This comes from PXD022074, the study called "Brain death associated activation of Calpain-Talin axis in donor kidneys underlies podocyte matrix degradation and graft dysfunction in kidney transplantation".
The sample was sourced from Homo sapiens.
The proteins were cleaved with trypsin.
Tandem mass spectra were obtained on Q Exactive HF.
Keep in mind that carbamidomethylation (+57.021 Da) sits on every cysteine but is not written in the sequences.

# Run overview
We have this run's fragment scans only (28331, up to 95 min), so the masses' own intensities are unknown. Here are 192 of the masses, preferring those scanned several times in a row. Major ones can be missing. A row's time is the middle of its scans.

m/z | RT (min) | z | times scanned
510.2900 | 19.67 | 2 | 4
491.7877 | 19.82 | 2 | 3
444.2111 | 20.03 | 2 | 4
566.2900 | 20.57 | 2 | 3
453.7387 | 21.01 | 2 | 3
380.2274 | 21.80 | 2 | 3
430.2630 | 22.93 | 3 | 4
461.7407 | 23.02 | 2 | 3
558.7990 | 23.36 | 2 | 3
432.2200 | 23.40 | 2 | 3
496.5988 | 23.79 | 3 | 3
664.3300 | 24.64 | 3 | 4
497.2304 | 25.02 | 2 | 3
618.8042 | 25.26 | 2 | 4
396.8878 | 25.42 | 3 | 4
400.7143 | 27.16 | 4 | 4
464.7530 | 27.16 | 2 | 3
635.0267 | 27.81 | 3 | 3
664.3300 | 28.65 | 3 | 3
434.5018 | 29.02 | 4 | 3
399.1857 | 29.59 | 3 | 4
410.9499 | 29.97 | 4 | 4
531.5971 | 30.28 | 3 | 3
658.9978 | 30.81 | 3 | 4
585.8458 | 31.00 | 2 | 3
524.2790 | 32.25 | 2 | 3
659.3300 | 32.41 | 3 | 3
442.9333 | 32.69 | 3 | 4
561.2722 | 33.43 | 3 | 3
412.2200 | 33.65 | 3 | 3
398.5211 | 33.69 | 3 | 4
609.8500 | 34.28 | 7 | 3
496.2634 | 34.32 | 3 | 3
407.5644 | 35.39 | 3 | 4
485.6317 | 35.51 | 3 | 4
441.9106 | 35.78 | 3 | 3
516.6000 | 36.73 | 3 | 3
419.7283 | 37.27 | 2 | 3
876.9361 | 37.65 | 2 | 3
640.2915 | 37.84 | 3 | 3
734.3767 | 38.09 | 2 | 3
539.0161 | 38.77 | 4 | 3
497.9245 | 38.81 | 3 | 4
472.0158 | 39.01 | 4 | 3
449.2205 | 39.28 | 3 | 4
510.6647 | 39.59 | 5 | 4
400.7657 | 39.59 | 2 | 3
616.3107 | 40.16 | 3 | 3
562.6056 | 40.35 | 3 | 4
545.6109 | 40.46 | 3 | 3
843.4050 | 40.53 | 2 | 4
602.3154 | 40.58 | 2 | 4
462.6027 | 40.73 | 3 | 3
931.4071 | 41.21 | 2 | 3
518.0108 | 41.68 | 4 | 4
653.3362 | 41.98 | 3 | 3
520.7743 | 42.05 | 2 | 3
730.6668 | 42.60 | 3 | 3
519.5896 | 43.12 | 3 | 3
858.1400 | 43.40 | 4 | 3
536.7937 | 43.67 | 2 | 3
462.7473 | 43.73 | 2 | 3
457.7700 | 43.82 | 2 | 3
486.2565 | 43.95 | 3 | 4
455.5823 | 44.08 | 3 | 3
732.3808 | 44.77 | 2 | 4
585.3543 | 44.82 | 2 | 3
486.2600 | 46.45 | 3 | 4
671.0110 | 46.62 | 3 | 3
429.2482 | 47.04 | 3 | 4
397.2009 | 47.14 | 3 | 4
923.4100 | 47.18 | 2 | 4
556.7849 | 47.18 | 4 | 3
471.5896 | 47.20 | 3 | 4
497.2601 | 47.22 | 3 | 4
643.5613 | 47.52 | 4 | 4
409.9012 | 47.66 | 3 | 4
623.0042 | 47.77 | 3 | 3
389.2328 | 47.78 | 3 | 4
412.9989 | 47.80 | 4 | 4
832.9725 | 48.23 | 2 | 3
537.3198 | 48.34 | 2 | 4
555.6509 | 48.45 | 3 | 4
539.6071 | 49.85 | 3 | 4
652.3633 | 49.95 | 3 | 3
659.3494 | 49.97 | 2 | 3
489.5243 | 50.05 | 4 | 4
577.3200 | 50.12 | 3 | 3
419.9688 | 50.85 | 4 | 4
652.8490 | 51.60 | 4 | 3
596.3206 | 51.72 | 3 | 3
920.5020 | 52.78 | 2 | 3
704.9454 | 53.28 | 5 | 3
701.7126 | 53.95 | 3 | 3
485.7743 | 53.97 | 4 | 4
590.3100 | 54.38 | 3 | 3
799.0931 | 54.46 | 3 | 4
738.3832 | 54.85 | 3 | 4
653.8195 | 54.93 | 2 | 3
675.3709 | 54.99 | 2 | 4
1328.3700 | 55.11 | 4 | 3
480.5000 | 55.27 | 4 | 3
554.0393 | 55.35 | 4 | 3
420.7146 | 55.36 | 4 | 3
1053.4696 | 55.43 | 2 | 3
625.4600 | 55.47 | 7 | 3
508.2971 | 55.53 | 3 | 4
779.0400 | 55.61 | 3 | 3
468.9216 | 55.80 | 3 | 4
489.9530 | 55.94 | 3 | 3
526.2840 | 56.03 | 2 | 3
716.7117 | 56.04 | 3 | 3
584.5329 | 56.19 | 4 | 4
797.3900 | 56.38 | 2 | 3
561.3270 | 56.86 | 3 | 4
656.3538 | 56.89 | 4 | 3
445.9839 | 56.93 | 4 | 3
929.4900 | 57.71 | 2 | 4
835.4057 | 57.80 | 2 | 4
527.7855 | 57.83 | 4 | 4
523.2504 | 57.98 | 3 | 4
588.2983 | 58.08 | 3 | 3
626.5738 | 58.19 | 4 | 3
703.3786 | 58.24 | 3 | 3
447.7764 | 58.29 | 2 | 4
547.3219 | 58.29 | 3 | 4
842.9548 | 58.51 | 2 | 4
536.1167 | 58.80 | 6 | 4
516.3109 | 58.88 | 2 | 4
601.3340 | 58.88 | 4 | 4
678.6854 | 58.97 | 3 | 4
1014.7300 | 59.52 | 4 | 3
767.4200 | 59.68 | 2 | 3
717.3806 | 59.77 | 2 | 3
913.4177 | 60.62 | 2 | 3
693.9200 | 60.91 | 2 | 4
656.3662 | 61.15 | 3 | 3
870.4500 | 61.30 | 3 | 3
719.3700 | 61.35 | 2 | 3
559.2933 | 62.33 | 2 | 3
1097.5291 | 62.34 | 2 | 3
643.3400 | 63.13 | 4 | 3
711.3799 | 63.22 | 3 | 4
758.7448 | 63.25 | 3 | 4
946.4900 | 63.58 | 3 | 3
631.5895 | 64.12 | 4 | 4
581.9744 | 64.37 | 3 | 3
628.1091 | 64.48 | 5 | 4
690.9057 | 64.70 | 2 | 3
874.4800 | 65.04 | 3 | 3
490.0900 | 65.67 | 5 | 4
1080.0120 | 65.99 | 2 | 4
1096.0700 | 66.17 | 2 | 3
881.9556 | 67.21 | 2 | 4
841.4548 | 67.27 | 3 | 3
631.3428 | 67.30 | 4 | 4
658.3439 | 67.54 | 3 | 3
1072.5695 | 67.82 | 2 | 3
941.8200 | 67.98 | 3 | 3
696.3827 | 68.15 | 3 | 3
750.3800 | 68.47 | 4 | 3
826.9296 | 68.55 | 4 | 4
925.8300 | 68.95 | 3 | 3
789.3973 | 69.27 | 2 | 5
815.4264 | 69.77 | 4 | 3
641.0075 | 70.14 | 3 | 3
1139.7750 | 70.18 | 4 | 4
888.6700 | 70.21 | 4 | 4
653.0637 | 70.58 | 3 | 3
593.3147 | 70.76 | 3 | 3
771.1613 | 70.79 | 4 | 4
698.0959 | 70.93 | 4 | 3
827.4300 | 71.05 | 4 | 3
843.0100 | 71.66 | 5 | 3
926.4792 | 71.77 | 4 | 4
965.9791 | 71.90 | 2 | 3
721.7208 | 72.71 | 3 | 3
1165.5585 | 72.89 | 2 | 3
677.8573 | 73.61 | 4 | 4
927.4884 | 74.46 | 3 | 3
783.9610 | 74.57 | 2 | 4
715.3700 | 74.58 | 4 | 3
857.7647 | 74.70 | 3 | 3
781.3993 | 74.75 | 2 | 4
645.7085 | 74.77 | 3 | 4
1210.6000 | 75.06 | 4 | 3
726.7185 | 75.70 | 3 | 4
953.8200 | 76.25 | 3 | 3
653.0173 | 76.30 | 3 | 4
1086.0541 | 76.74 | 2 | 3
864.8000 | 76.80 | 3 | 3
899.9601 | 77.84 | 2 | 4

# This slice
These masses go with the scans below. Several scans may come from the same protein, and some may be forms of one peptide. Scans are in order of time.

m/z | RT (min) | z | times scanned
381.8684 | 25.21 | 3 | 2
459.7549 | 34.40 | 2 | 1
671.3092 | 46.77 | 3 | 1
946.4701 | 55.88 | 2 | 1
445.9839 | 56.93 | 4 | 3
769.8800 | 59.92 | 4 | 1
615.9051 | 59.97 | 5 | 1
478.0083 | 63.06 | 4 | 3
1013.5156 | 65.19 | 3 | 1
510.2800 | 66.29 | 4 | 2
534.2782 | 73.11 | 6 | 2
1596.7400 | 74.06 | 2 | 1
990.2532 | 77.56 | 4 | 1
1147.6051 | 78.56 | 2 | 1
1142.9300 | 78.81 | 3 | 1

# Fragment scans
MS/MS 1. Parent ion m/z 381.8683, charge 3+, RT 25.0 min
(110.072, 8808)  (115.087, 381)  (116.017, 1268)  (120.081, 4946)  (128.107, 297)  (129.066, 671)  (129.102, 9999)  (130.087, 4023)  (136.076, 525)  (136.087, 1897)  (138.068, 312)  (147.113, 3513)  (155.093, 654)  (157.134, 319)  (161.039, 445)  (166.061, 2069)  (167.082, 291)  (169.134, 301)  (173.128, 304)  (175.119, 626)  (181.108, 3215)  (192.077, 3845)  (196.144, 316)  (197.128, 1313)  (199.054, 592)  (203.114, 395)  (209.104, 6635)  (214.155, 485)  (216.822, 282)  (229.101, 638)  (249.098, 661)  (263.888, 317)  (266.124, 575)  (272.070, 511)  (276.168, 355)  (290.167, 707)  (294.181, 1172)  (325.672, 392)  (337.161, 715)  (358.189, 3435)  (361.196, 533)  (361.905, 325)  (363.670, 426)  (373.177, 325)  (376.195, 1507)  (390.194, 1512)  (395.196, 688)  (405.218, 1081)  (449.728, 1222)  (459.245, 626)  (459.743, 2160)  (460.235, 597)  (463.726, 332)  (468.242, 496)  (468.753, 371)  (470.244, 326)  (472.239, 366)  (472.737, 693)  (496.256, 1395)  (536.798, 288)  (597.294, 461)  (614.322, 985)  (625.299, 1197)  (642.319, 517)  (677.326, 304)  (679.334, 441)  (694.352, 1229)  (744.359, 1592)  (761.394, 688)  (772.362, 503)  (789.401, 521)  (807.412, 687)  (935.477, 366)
Candidate sequences:
1) AHQIDREFK 99%
Source protein: Acyl-CoA dehydrogenase family member 11 (ACAD11, Q709F0)
Ion assignments: [(110.072, "imm. H"), (120.081, "imm. F"), (129.102, "y1-H2O"), (130.087, "y1-NH3"), (147.113, "y1"), (181.108, "a2"), (209.104, "b2"), (266.124, "int(HQ)"), (276.168, "y2-H2O"), (290.167, "y4^2"), (294.181, "y2"), (337.161, "b3"), (358.189, "y8^3"), (361.196, "b6^2"), (376.195, "precursor-NH3^3"), (405.218, "y3-H2O"), (459.245, "y7-H2O^2"), (459.743, "y7-NH3^2"), (677.326, "y5-NH3"), (694.352, "y5")]

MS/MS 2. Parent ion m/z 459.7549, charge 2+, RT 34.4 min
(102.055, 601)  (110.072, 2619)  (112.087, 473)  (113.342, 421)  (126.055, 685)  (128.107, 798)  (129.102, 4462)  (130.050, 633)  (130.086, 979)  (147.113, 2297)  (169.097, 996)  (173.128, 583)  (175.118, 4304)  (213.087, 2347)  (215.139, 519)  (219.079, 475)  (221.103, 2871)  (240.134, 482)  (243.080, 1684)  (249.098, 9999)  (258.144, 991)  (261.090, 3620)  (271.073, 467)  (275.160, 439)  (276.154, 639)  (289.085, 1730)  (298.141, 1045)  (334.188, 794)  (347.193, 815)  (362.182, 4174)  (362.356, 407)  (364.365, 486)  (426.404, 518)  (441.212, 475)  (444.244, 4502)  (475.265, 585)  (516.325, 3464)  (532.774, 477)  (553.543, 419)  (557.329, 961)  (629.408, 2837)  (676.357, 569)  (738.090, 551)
Candidate sequences:
1) [Gln->pyro-Glu]-QHILPAEK 99%
Source protein: Acyl-CoA dehydrogenase family member 11 (ACAD11, Q709F0)
Ion assignments: [(102.055, "imm. E"), (110.072, "imm. H"), (129.102, "y1-H2O"), (130.086, "y1-NH3"), (147.113, "y1"), (169.097, "int(PA)"), (221.103, "a2"), (249.098, "b2"), (258.144, "y2-H2O"), (276.154, "y2"), (298.141, "int(PAE)"), (334.188, "a3"), (347.193, "y3"), (362.182, "b3"), (444.244, "y4"), (475.265, "b4"), (557.329, "y5")]

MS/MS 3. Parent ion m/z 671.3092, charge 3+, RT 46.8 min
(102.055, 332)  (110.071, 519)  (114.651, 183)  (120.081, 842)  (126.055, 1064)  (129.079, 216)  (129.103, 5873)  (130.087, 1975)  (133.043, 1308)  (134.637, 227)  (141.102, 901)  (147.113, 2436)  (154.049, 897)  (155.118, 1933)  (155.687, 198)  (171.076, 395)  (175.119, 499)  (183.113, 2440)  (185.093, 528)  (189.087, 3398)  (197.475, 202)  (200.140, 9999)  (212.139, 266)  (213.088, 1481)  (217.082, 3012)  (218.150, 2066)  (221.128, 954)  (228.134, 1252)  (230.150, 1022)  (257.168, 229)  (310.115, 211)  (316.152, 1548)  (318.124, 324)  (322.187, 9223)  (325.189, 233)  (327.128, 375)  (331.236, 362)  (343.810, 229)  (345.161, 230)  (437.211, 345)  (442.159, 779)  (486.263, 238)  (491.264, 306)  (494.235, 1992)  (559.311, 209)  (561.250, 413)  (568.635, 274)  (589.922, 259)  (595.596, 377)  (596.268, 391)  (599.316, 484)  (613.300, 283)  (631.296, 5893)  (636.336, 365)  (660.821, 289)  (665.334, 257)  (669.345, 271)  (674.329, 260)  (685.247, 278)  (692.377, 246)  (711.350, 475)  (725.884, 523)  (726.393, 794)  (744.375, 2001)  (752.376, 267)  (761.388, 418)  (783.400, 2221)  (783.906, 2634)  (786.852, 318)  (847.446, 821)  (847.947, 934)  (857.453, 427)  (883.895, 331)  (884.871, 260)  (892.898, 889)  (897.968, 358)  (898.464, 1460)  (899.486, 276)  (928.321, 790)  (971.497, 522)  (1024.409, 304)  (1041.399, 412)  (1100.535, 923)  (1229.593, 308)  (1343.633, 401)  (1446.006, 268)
Candidate sequences:
1) NLPDNDNEENLIHGDFR 99%
Source protein: Acyl-CoA dehydrogenase family member 11 (ACAD11, Q709F0)
Ion assignments: [(102.055, "imm. E"), (110.071, "imm. H"), (120.081, "imm. F"), (175.119, "y1"), (185.093, "int(PD-CO)"), (200.140, "a2"), (213.088, "int(PD)"), (228.134, "b2"), (310.115, "int(HGD)"), (316.152, "y5^2"), (322.187, "y2"), (325.189, "b3"), (327.128, "int(PDN)"), (437.211, "y3"), (442.159, "int(PDND)"), (486.263, "y8^2"), (494.235, "y4"), (595.596, "y15^3"), (631.296, "y5"), (744.375, "y6"), (786.852, "y13^2"), (857.453, "y7"), (883.895, "y15-H2O^2"), (892.898, "y15^2"), (971.497, "y8"), (1041.399, "b9"), (1100.535, "y9"), (1229.593, "y10"), (1343.633, "y11")]

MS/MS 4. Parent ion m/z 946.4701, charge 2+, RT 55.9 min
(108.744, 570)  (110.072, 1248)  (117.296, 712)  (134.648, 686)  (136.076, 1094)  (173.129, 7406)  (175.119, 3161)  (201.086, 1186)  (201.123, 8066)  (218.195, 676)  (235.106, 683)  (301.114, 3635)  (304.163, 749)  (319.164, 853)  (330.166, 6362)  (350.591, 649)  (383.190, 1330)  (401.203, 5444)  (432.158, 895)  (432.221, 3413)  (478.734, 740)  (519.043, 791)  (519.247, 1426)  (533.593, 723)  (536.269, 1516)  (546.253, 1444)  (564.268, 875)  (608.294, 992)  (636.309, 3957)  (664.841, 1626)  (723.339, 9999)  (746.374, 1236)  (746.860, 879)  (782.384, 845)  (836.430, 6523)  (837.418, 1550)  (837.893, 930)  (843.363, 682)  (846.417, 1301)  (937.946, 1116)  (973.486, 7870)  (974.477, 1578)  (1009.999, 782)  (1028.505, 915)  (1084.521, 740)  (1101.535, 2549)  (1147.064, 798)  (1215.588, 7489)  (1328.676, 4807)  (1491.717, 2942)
Candidate sequences:
1) SLEAYLNQHLSGFGAER 99%
Source protein: Acyl-CoA dehydrogenase family member 11 (ACAD11, Q709F0)
Ion assignments: [(110.072, "imm. H"), (136.076, "imm. Y"), (173.129, "a2"), (175.119, "y1"), (201.086, "int(EA)"), (201.123, "b2"), (235.106, "int(AY)"), (304.163, "y2"), (330.166, "b3"), (383.190, "b4-H2O"), (401.203, "b4"), (432.221, "y4"), (478.734, "y9-NH3^2"), (536.269, "a5"), (546.253, "b5-H2O"), (564.268, "b5"), (608.294, "y11^2"), (636.309, "y6"), (664.841, "y12^2"), (723.339, "y7"), (746.374, "y13^2"), (836.430, "y8"), (837.418, "y15-H2O^2"), (837.893, "y15-NH3^2"), (846.417, "y15^2"), (937.946, "precursor-NH3^2"), (973.486, "y9"), (1084.521, "y10-NH3"), (1101.535, "y10"), (1215.588, "y11"), (1328.676, "y12"), (1491.717, "y13")]

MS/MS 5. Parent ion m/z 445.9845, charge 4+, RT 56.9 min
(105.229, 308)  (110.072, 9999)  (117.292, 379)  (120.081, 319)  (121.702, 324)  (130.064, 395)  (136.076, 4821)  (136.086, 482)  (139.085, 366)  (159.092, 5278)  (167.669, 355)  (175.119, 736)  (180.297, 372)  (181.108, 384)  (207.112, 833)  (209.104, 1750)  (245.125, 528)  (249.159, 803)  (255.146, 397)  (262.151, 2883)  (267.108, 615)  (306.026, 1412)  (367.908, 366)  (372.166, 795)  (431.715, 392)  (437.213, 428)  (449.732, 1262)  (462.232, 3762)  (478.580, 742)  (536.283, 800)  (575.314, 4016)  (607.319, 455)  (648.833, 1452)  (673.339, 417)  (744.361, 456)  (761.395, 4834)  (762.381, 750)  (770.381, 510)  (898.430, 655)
Candidate sequences:
1) LYAHEVVAHWIAESR 99%
Source protein: Acyl-CoA dehydrogenase family member 11 (ACAD11, Q709F0)
Ion assignments: [(110.072, "imm. H"), (136.076, "imm. Y"), (159.092, "imm. W"), (175.119, "y1"), (181.108, "int(AH-CO)"), (209.104, "int(AH)"), (245.125, "y2-NH3"), (249.159, "a2"), (262.151, "y2"), (267.108, "int(HE)"), (372.166, "int(YAH)"), (437.213, "int(AHEV)"), (449.732, "y7^2"), (462.232, "y4"), (478.580, "y12^3"), (575.314, "y5"), (648.833, "y11^2"), (744.361, "y6-NH3"), (761.395, "y6")]

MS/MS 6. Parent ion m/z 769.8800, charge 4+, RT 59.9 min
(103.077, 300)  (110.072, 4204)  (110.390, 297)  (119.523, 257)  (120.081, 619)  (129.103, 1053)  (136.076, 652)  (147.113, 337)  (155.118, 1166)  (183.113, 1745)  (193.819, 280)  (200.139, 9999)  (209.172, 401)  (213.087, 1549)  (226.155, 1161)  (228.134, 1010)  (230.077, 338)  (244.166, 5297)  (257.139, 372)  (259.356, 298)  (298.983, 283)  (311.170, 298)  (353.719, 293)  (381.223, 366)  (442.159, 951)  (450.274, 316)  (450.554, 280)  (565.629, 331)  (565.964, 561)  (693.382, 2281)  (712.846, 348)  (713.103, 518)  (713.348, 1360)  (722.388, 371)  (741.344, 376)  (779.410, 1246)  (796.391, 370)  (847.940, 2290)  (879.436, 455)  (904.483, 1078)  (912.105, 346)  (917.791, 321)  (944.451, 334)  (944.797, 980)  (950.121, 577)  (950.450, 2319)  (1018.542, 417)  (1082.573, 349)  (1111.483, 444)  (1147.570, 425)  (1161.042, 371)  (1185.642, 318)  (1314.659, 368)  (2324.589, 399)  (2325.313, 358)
Candidate sequences:
1) NLPDNDNEENLIHGDFRLDNIVFHPK isolated at M+1 55%
2) NLPDNDNEEN[Deamidated]LIHGDFRLDNIVFHPK 25%
3) something unlisted 20%
Source protein: Acyl-CoA dehydrogenase family member 11 (ACAD11, Q709F0), if the peptide is right
Ion assignments (first sequence): [(110.072, "imm. H"), (120.081, "imm. F"), (129.103, "y1-H2O"), (147.113, "y1"), (200.139, "a2"), (213.087, "int(PD)"), (226.155, "y2-H2O"), (228.134, "b2"), (230.077, "int(DN)"), (244.166, "y2"), (381.223, "y3"), (442.159, "int(PDND)"), (565.629, "y14^3"), (565.964, "y14^3 isotope"), (693.382, "y11^2"), (712.846, "y24^4"), (713.103, "y24^4 isotope"), (713.348, "y24^4 2nd isotope"), (741.344, "b19^3"), (779.410, "y13^2"), (847.940, "y14^2"), (879.436, "y22^3"), (904.483, "y15^2"), (950.121, "y24^3"), (950.450, "y24^3 isotope"), (1082.573, "y18^2")]

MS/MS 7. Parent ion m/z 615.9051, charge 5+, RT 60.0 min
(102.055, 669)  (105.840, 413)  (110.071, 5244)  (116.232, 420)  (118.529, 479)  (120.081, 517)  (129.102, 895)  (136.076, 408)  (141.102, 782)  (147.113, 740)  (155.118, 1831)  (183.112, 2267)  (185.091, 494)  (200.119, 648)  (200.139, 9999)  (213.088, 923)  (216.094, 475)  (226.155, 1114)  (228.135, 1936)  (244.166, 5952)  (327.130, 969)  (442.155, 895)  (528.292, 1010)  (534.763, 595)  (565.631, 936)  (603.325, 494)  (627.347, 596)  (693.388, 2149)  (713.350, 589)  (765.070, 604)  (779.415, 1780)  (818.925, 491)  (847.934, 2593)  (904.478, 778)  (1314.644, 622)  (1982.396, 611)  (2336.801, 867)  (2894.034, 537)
Candidate sequences:
1) NLPDNDNEENLIHGDFRLDNIVFHPK 90%
Source protein: Acyl-CoA dehydrogenase family member 11 (ACAD11, Q709F0)
Ion assignments: [(102.055, "imm. E"), (110.071, "imm. H"), (120.081, "imm. F"), (129.102, "y1-H2O"), (147.113, "y1"), (185.091, "int(PD-CO)"), (200.139, "a2"), (213.088, "int(PD)"), (226.155, "y2-H2O"), (228.135, "b2"), (244.166, "y2"), (327.130, "int(PDN)"), (442.155, "int(PDND)"), (528.292, "y4"), (565.631, "y14^3"), (603.325, "y15^3"), (693.388, "y11^2"), (765.070, "y19^3"), (779.415, "y13^2"), (904.478, "y15^2")]

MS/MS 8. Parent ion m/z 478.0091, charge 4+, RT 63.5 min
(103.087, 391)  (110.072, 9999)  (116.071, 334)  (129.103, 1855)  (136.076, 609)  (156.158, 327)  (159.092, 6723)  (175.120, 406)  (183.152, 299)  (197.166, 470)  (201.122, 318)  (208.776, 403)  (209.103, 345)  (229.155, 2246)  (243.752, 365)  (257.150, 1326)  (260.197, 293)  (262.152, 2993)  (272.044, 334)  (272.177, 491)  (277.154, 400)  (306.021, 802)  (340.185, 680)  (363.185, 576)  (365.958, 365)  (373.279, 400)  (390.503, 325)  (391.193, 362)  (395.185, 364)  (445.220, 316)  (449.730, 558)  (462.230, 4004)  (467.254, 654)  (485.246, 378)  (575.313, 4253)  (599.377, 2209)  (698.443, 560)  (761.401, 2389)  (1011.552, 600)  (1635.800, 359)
Against scan 5, the neutral mass is about 128.10 Da heavier. Recurring here: that scan's y1, y2, y4, y5, y6 and y7^2.
Candidate sequences:
1) KLYAHEVVAHWIAESR 99%
Source protein: Acyl-CoA dehydrogenase family member 11 (ACAD11, Q709F0)
Ion assignments: [(110.072, "imm. H"), (136.076, "imm. Y"), (159.092, "imm. W"), (175.120, "y1"), (209.103, "int(AH)"), (262.152, "y2"), (277.154, "int(LY)"), (363.185, "b6-NH3^2"), (391.193, "y3"), (395.185, "int(AHW)"), (449.730, "y7^2"), (462.230, "y4"), (485.246, "y8^2"), (575.313, "y5"), (761.401, "y6"), (1011.552, "b9")]

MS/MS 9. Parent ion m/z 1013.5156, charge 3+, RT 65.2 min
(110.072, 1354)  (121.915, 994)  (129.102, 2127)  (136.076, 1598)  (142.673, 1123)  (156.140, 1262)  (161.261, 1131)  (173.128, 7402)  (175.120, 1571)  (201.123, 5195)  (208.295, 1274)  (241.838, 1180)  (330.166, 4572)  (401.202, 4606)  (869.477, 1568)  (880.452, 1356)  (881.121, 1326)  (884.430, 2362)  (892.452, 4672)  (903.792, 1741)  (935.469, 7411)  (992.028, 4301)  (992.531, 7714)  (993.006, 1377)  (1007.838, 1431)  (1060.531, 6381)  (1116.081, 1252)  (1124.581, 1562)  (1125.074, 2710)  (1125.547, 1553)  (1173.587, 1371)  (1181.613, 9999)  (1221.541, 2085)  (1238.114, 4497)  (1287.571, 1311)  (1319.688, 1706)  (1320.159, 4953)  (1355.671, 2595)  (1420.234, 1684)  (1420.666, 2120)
Compared with scan 4, this peptide measures about 1146.60 Da heavier. Recurring here: that scan's b2, b3, b4 and y1. Shifted by that mass, divided by the ion's charge: that scan's y11^2 to 1181.613 (y21^2 here), y13^2 to 1319.688 (y23^2 here).
Candidate sequences:
1) SLEAYLNQHLSGFGAEREATLTIAQYR 90%
Source protein: Acyl-CoA dehydrogenase family member 11 (ACAD11, Q709F0)
Ion assignments: [(110.072, "imm. H"), (136.076, "imm. Y"), (173.128, "a2"), (175.120, "y1"), (201.123, "b2"), (330.166, "b3"), (401.202, "b4"), (903.792, "y24^3"), (935.469, "y17^2"), (992.028, "y18^2"), (992.531, "y18^2 isotope"), (1007.838, "precursor-NH3^3"), (1060.531, "y19^2"), (1116.081, "y20-NH3^2"), (1124.581, "y20^2"), (1125.074, "y20^2 isotope"), (1181.613, "y21^2"), (1319.688, "y23^2")]

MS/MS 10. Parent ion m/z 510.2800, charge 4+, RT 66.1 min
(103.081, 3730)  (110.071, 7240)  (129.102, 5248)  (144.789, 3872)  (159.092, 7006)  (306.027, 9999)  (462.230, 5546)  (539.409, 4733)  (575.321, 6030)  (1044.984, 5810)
Candidate sequences:
1) KKLYAHEVVAHWIAESR isolated at M+1 60%
2) something unlisted 40%
Source protein: Acyl-CoA dehydrogenase family member 11 (ACAD11, Q709F0), if the peptide is right
Ion assignments: [(110.071, "imm. H"), (129.102, "b2^2"), (159.092, "imm. W"), (462.230, "y4"), (575.321, "y5")]

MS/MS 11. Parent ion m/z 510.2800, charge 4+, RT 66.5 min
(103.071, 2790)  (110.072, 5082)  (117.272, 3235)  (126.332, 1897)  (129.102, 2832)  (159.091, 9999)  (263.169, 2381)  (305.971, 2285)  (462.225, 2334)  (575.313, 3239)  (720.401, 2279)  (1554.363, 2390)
Candidate sequences:
1) KKLYAHEVVAHWIAESR isolated at M+1 60%
2) something unlisted 40%
Source protein: Acyl-CoA dehydrogenase family member 11 (ACAD11, Q709F0), if the peptide is right
Ion assignments: [(110.072, "imm. H"), (129.102, "b2^2"), (159.091, "imm. W"), (462.225, "y4"), (575.313, "y5")]

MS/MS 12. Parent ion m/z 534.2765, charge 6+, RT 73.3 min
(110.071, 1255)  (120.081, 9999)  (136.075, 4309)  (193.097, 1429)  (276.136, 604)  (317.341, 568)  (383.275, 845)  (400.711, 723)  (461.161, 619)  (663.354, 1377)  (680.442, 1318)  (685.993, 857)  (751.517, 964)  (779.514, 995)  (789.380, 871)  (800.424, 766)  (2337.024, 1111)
Candidate sequences:
1) IIRPLSVFGYTDNFHGGHFEIHFNQVR 60%
2) something unlisted 40%
Source protein: Acyl-CoA dehydrogenase family member 11 (ACAD11, Q709F0), if the peptide is right
Ion assignments: [(110.071, "imm. H"), (120.081, "imm. F"), (136.075, "imm. Y"), (383.275, "b3"), (400.711, "y6^2"), (663.354, "y5"), (680.442, "b6"), (751.517, "a7"), (779.514, "b7"), (789.380, "y13^2"), (800.424, "y6")]

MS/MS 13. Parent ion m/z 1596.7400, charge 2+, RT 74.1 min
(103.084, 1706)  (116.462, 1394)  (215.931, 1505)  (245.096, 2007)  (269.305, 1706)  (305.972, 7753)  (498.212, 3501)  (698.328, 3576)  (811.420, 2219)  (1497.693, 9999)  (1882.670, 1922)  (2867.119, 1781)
Candidate sequences:
1) TVPM[Oxidation]INQGSYSENSGIPSMEELISIYCR isolated at M+1 45%
2) TVPM[Oxidation]IN[Deamidated]QGSYSENSGIPSMEELISIYCR 5%
3) TVPM[Oxidation]INQGSYSEN[Deamidated]SGIPSMEELISIYCR 5%
4) something unlisted 45%
Source protein: Acyl-CoA dehydrogenase family member 11 (ACAD11, Q709F0), if the peptide is right
Ion assignments (first sequence): [(245.096, "int(PM[Oxidation])"), (498.212, "y3"), (698.328, "y5"), (811.420, "y6"), (1497.693, "y12")]

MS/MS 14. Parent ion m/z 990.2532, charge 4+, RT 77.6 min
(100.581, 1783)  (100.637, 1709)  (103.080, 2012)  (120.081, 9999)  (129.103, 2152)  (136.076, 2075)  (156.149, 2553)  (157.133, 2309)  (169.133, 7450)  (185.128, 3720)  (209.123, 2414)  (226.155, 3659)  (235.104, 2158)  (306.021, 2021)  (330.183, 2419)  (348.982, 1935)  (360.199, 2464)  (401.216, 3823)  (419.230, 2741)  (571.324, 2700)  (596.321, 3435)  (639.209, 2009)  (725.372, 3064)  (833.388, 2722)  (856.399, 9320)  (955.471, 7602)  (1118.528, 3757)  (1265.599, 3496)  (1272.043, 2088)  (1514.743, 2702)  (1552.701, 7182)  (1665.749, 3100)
Candidate sequences:
1) ALFSIGFPVPKPILYCSDTSVIGTEFYVMEHVQGR 90%
Source protein: Acyl-CoA dehydrogenase family member 11 (ACAD11, Q709F0)
Ion assignments: [(120.081, "imm. F"), (136.076, "imm. Y"), (157.133, "a2"), (185.128, "b2"), (226.155, "int(PK)"), (235.104, "int(FS)"), (360.199, "y3"), (401.216, "b4-H2O"), (419.230, "b4"), (571.324, "b6-H2O"), (596.321, "y5"), (725.372, "y6"), (833.388, "y14^2"), (856.399, "y7"), (955.471, "y8"), (1118.528, "y9"), (1265.599, "y10"), (1552.701, "y13")]

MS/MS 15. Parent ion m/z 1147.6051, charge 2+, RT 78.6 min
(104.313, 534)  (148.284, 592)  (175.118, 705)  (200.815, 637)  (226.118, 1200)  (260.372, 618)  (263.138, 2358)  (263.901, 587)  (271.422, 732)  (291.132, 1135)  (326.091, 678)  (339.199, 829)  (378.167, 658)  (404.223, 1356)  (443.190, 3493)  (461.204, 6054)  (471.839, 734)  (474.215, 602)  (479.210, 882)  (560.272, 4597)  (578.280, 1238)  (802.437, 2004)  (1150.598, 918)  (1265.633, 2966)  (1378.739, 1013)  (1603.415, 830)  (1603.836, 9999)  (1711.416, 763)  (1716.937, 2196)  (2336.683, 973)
Candidate sequences:
1) [Acetyl]-TFSTVLPQIDTTGQLFVQTR 40%
2) something unlisted 60%
Source protein: Acyl-CoA dehydrogenase family member 11 (ACAD11, Q709F0), if the peptide is right
Ion assignments: [(175.118, "y1"), (226.118, "int(PQ)"), (263.138, "a2"), (291.132, "b2"), (339.199, "int(LPQ)"), (378.167, "b3"), (404.223, "y3"), (461.204, "b4-H2O"), (479.210, "b4"), (560.272, "b5-H2O"), (578.280, "b5"), (802.437, "y14^2"), (1265.633, "y11"), (1378.739, "y12"), (1603.836, "y14"), (1716.937, "y15")]

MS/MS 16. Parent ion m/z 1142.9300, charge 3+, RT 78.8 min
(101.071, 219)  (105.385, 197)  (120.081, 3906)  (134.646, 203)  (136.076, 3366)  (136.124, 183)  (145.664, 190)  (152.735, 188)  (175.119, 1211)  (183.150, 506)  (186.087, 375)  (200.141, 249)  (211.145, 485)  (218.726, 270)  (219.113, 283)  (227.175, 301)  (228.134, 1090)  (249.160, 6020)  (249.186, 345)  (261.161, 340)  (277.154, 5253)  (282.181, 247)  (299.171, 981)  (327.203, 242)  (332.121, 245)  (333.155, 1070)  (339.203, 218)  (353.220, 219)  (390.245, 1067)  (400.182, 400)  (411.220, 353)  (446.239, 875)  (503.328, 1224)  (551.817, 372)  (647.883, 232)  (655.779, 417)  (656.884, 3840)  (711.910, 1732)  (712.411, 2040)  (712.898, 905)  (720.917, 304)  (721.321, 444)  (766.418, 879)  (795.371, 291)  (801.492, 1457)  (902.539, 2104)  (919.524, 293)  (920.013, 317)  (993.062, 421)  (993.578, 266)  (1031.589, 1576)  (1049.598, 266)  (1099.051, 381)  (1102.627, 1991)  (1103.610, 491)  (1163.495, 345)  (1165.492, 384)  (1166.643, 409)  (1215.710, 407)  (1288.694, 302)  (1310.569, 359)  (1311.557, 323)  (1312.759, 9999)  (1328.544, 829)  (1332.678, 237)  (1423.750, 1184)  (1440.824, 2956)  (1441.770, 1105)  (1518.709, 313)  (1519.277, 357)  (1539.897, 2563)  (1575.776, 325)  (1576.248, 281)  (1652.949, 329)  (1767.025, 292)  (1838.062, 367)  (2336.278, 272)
Candidate sequences:
1) YLLGNN[Deamidated]SSEDSFLFANIVQPLAETGLQLSKR isolated at M+1 40%
2) YLLGN[Deamidated]NSSEDSFLFANIVQPLAETGLQLSKR isolated at M+1 40%
3) YLLGNNSSEDSFLFANIVQPLAETGLQLSKR isolated at M+2 10%
Source protein: Acyl-CoA dehydrogenase family member 11 (ACAD11, Q709F0)
Ion assignments (first sequence): [(101.071, "imm. Q"), (120.081, "imm. F"), (136.076, "imm. Y"), (175.119, "y1"), (183.150, "int(PL-CO)"), (186.087, "int(AN)"), (200.141, "int(NI-CO)"), (211.145, "int(PL)"), (219.113, "int(FA)"), (227.175, "int(LL)"), (228.134, "int(NI)"), (249.160, "a2"), (261.161, "int(FL)"), (277.154, "b2"), (282.181, "int(PLA)"), (299.171, "int(ANI)"), (327.203, "int(NIV)"), (333.155, "int(FAN)"), (339.203, "int(QPL)"), (390.245, "b3"), (400.182, "int(LGNN[Deamidated])"), (446.239, "int(LFAN)"), (503.328, "y4"), (551.817, "y10^2"), (647.883, "y12-H2O^2"), (656.884, "y12^2"), (711.910, "y13-H2O^2"), (712.411, "y13-NH3^2"), (720.917, "y13^2"), (801.492, "y7"), (902.539, "y8"), (919.524, "y17^2"), (993.062, "y18^2"), (1031.589, "y9"), (1049.598, "y19^2"), (1102.627, "y10"), (1163.495, "b11-H2O"), (1166.643, "y21^2"), (1215.710, "y11"), (1288.694, "y23^2"), (1310.569, "b12-H2O"), (1311.557, "b12-NH3"), (1312.759, "y12"), (1328.544, "b12"), (1440.824, "y13"), (1539.897, "y14"), (1652.949, "y15"), (1767.025, "y16"), (1838.062, "y17")]

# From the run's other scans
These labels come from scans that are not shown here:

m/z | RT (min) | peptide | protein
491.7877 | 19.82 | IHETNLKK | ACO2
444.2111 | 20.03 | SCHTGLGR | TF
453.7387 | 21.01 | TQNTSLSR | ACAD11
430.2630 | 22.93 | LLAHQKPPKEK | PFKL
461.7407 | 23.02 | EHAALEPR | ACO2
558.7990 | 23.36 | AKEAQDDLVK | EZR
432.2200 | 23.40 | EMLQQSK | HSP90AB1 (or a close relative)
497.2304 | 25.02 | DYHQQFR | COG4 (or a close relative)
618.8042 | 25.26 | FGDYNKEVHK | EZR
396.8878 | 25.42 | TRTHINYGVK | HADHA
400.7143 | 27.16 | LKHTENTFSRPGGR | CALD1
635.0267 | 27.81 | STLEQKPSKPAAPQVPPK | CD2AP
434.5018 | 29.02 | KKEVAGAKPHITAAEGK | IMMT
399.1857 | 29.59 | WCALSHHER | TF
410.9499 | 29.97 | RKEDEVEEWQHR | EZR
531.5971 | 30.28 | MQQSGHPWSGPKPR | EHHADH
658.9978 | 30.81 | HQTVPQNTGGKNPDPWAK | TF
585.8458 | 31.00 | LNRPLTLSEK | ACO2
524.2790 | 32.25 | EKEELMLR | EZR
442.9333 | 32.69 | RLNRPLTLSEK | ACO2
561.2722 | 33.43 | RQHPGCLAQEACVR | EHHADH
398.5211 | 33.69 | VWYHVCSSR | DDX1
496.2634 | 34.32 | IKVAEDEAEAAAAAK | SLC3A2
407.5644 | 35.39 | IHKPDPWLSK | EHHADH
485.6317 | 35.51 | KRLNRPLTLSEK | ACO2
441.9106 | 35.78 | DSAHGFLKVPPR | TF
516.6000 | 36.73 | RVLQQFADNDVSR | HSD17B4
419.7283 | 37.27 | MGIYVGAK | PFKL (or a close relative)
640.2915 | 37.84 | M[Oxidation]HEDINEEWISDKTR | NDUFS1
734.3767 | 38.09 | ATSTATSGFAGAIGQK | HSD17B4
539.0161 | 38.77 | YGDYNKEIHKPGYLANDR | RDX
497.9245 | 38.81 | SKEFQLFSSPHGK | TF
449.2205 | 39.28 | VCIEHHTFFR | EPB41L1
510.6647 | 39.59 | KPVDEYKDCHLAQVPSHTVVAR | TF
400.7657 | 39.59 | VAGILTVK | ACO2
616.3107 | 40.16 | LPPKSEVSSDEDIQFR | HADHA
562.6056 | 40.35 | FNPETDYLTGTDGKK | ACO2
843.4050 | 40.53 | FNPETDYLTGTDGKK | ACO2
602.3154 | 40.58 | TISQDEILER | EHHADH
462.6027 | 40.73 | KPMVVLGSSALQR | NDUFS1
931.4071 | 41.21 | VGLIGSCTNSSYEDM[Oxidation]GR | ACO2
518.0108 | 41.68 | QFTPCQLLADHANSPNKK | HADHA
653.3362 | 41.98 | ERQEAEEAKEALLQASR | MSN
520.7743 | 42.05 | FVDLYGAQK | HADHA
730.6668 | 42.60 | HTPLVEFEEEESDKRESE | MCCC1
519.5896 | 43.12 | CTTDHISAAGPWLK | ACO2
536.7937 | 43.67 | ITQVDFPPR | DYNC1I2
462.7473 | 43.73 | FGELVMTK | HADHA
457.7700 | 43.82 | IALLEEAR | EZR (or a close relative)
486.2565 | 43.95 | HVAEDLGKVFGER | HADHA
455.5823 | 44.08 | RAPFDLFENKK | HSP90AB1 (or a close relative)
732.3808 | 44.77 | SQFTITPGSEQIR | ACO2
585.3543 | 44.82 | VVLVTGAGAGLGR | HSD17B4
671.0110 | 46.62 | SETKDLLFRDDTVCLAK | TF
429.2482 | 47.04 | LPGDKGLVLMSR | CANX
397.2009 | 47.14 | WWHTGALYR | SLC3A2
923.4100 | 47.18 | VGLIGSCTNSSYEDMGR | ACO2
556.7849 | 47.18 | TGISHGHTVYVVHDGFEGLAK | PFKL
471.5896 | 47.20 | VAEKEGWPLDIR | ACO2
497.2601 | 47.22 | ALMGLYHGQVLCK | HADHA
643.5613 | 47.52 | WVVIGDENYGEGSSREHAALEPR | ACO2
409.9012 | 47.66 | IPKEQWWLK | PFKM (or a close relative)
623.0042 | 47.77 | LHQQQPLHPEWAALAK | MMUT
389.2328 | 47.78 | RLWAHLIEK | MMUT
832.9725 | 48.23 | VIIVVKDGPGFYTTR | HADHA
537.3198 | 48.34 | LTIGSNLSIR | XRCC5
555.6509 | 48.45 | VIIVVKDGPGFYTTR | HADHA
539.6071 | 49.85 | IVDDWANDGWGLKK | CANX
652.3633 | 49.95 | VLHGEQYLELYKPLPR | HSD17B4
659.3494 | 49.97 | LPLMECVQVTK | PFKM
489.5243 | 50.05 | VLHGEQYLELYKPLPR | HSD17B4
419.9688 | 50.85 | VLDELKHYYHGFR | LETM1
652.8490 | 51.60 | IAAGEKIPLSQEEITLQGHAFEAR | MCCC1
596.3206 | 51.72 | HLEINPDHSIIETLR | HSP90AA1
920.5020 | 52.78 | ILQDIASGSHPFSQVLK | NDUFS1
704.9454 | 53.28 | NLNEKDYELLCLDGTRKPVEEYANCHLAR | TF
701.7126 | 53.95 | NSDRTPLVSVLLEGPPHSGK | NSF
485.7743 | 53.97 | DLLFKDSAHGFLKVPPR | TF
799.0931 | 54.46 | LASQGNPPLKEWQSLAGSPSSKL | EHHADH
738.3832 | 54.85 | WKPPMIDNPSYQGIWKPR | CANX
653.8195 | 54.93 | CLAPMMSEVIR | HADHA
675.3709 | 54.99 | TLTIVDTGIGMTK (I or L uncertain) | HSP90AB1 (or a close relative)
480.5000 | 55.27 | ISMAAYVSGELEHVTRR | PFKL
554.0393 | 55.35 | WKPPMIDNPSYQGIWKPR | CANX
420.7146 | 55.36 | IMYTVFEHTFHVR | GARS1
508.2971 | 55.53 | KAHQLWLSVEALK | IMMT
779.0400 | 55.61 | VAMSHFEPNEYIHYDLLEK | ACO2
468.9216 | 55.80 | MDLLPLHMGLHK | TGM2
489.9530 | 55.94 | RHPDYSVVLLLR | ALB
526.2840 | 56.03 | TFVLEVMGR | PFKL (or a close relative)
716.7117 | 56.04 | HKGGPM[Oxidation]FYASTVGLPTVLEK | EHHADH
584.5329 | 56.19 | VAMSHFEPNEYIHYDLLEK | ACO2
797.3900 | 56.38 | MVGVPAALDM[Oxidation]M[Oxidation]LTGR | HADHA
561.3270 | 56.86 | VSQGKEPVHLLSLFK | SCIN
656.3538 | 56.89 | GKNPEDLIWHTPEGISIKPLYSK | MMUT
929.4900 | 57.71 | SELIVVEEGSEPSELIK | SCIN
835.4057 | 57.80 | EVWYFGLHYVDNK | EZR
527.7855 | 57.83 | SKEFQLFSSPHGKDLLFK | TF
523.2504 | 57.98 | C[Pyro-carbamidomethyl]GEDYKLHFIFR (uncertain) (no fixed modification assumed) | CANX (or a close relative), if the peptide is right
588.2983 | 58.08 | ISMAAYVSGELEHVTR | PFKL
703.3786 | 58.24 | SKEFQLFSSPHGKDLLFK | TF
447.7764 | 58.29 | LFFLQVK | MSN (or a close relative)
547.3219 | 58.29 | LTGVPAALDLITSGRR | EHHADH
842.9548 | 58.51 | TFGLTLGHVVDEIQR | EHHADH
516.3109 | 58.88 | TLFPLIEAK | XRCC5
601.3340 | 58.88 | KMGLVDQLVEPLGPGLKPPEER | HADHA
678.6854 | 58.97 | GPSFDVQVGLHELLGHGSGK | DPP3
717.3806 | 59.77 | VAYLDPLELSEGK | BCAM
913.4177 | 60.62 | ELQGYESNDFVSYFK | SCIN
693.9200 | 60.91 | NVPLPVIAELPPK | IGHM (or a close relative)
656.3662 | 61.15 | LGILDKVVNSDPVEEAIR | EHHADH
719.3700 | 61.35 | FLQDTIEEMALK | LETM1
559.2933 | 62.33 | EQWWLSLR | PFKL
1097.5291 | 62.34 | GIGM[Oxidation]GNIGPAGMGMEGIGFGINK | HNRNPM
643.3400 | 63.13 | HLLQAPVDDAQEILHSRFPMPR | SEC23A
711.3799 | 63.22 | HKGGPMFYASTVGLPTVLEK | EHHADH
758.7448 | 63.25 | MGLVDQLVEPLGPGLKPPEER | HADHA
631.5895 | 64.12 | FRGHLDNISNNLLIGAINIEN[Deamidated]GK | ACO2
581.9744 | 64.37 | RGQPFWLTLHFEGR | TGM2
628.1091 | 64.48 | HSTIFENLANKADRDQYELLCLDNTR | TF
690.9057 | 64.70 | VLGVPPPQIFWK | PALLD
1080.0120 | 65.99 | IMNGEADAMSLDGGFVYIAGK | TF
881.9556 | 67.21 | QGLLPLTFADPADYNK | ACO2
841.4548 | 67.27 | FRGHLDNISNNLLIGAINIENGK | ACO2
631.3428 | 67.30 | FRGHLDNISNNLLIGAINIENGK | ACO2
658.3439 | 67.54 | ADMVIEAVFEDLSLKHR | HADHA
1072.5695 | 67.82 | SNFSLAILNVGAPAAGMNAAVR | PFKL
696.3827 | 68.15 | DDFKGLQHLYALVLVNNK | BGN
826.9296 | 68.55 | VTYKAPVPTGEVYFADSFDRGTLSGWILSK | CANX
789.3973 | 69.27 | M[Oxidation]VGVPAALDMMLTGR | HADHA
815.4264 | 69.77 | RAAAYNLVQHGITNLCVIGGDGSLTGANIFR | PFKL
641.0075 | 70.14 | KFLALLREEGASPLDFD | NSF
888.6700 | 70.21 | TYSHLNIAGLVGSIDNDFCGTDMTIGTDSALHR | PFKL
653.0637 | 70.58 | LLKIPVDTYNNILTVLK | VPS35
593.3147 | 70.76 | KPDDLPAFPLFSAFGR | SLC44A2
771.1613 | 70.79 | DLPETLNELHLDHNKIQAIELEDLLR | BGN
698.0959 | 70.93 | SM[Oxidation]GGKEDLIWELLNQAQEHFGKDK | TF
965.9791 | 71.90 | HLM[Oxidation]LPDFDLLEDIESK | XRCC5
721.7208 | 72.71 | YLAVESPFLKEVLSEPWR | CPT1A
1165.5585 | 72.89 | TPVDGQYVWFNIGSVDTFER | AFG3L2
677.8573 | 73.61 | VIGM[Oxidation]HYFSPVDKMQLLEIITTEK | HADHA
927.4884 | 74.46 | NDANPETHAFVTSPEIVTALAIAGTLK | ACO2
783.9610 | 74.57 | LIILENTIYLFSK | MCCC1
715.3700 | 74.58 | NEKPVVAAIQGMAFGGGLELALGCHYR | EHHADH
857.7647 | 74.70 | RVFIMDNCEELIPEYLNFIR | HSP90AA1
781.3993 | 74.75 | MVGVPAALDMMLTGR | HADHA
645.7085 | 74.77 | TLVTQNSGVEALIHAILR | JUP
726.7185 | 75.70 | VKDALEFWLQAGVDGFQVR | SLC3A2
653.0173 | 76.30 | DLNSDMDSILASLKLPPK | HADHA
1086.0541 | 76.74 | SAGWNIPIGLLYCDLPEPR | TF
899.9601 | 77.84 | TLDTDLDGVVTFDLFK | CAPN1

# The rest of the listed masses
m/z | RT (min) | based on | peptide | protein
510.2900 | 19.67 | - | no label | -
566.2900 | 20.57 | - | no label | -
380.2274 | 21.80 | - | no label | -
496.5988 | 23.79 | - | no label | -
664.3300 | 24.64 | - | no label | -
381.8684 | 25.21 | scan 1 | AHQIDREFK | ACAD11
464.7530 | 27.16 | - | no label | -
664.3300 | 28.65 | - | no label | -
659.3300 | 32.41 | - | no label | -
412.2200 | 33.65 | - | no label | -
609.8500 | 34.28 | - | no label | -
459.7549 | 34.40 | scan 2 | [Gln->pyro-Glu]-QHILPAEK | ACAD11
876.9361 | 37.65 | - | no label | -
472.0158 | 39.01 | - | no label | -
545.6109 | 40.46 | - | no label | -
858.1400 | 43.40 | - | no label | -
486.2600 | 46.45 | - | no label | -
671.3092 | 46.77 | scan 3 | NLPDNDNEENLIHGDFR | ACAD11
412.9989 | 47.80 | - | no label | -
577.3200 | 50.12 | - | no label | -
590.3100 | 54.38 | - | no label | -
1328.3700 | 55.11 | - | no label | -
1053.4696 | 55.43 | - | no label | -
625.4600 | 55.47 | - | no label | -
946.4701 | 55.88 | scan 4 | SLEAYLNQHLSGFGAER | ACAD11
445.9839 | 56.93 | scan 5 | LYAHEVVAHWIAESR | ACAD11
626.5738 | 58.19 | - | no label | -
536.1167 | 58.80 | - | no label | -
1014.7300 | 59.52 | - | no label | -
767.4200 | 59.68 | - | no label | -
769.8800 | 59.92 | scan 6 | NLPDNDNEENLIHGDFRLDNIVFHPK isolated at M+1 (uncertain) | ACAD11, if the peptide is right
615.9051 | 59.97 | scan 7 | NLPDNDNEENLIHGDFRLDNIVFHPK | ACAD11
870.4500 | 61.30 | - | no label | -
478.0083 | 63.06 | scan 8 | KLYAHEVVAHWIAESR | ACAD11
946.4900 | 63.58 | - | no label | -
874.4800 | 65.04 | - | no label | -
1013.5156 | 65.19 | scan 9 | SLEAYLNQHLSGFGAEREATLTIAQYR | ACAD11
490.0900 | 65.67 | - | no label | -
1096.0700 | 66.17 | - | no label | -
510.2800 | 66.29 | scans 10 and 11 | KKLYAHEVVAHWIAESR isolated at M+1 (uncertain) | ACAD11, if the peptide is right
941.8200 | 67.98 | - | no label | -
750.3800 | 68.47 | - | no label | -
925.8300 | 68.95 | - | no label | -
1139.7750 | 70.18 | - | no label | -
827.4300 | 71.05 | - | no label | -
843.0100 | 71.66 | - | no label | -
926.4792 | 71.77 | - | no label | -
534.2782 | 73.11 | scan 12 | IIRPLSVFGYTDNFHGGHFEIHFNQVR (uncertain) | ACAD11, if the peptide is right
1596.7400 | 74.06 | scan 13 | TVPM[Oxidation]INQGSYSENSGIPSMEELISIYCR isolated at M+1 (only a guess) | ACAD11, if the peptide is right
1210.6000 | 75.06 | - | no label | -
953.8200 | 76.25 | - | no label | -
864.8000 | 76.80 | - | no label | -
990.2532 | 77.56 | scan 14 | ALFSIGFPVPKPILYCSDTSVIGTEFYVMEHVQGR | ACAD11
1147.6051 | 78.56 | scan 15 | [Acetyl]-TFSTVLPQIDTTGQLFVQTR (only a guess) | ACAD11, if the peptide is right
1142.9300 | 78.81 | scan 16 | YLLGNN[Deamidated]SSEDSFLFANIVQPLAETGLQLSKR isolated at M+1 (uncertain) | ACAD11

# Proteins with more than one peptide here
- Scans 1, 2, 3, 4, 5, 7, 8, 9, 14 and 16: 10 peptides of Acyl-CoA dehydrogenase family member 11 (ACAD11, Q709F0). These scans cover residues 24-50, 81-89, 93-127, 208-233, 327-357, 392-399 and 663-678 of its 780 residues. Scans 6, 10, 11, 12, 13 and 15 may belong here too.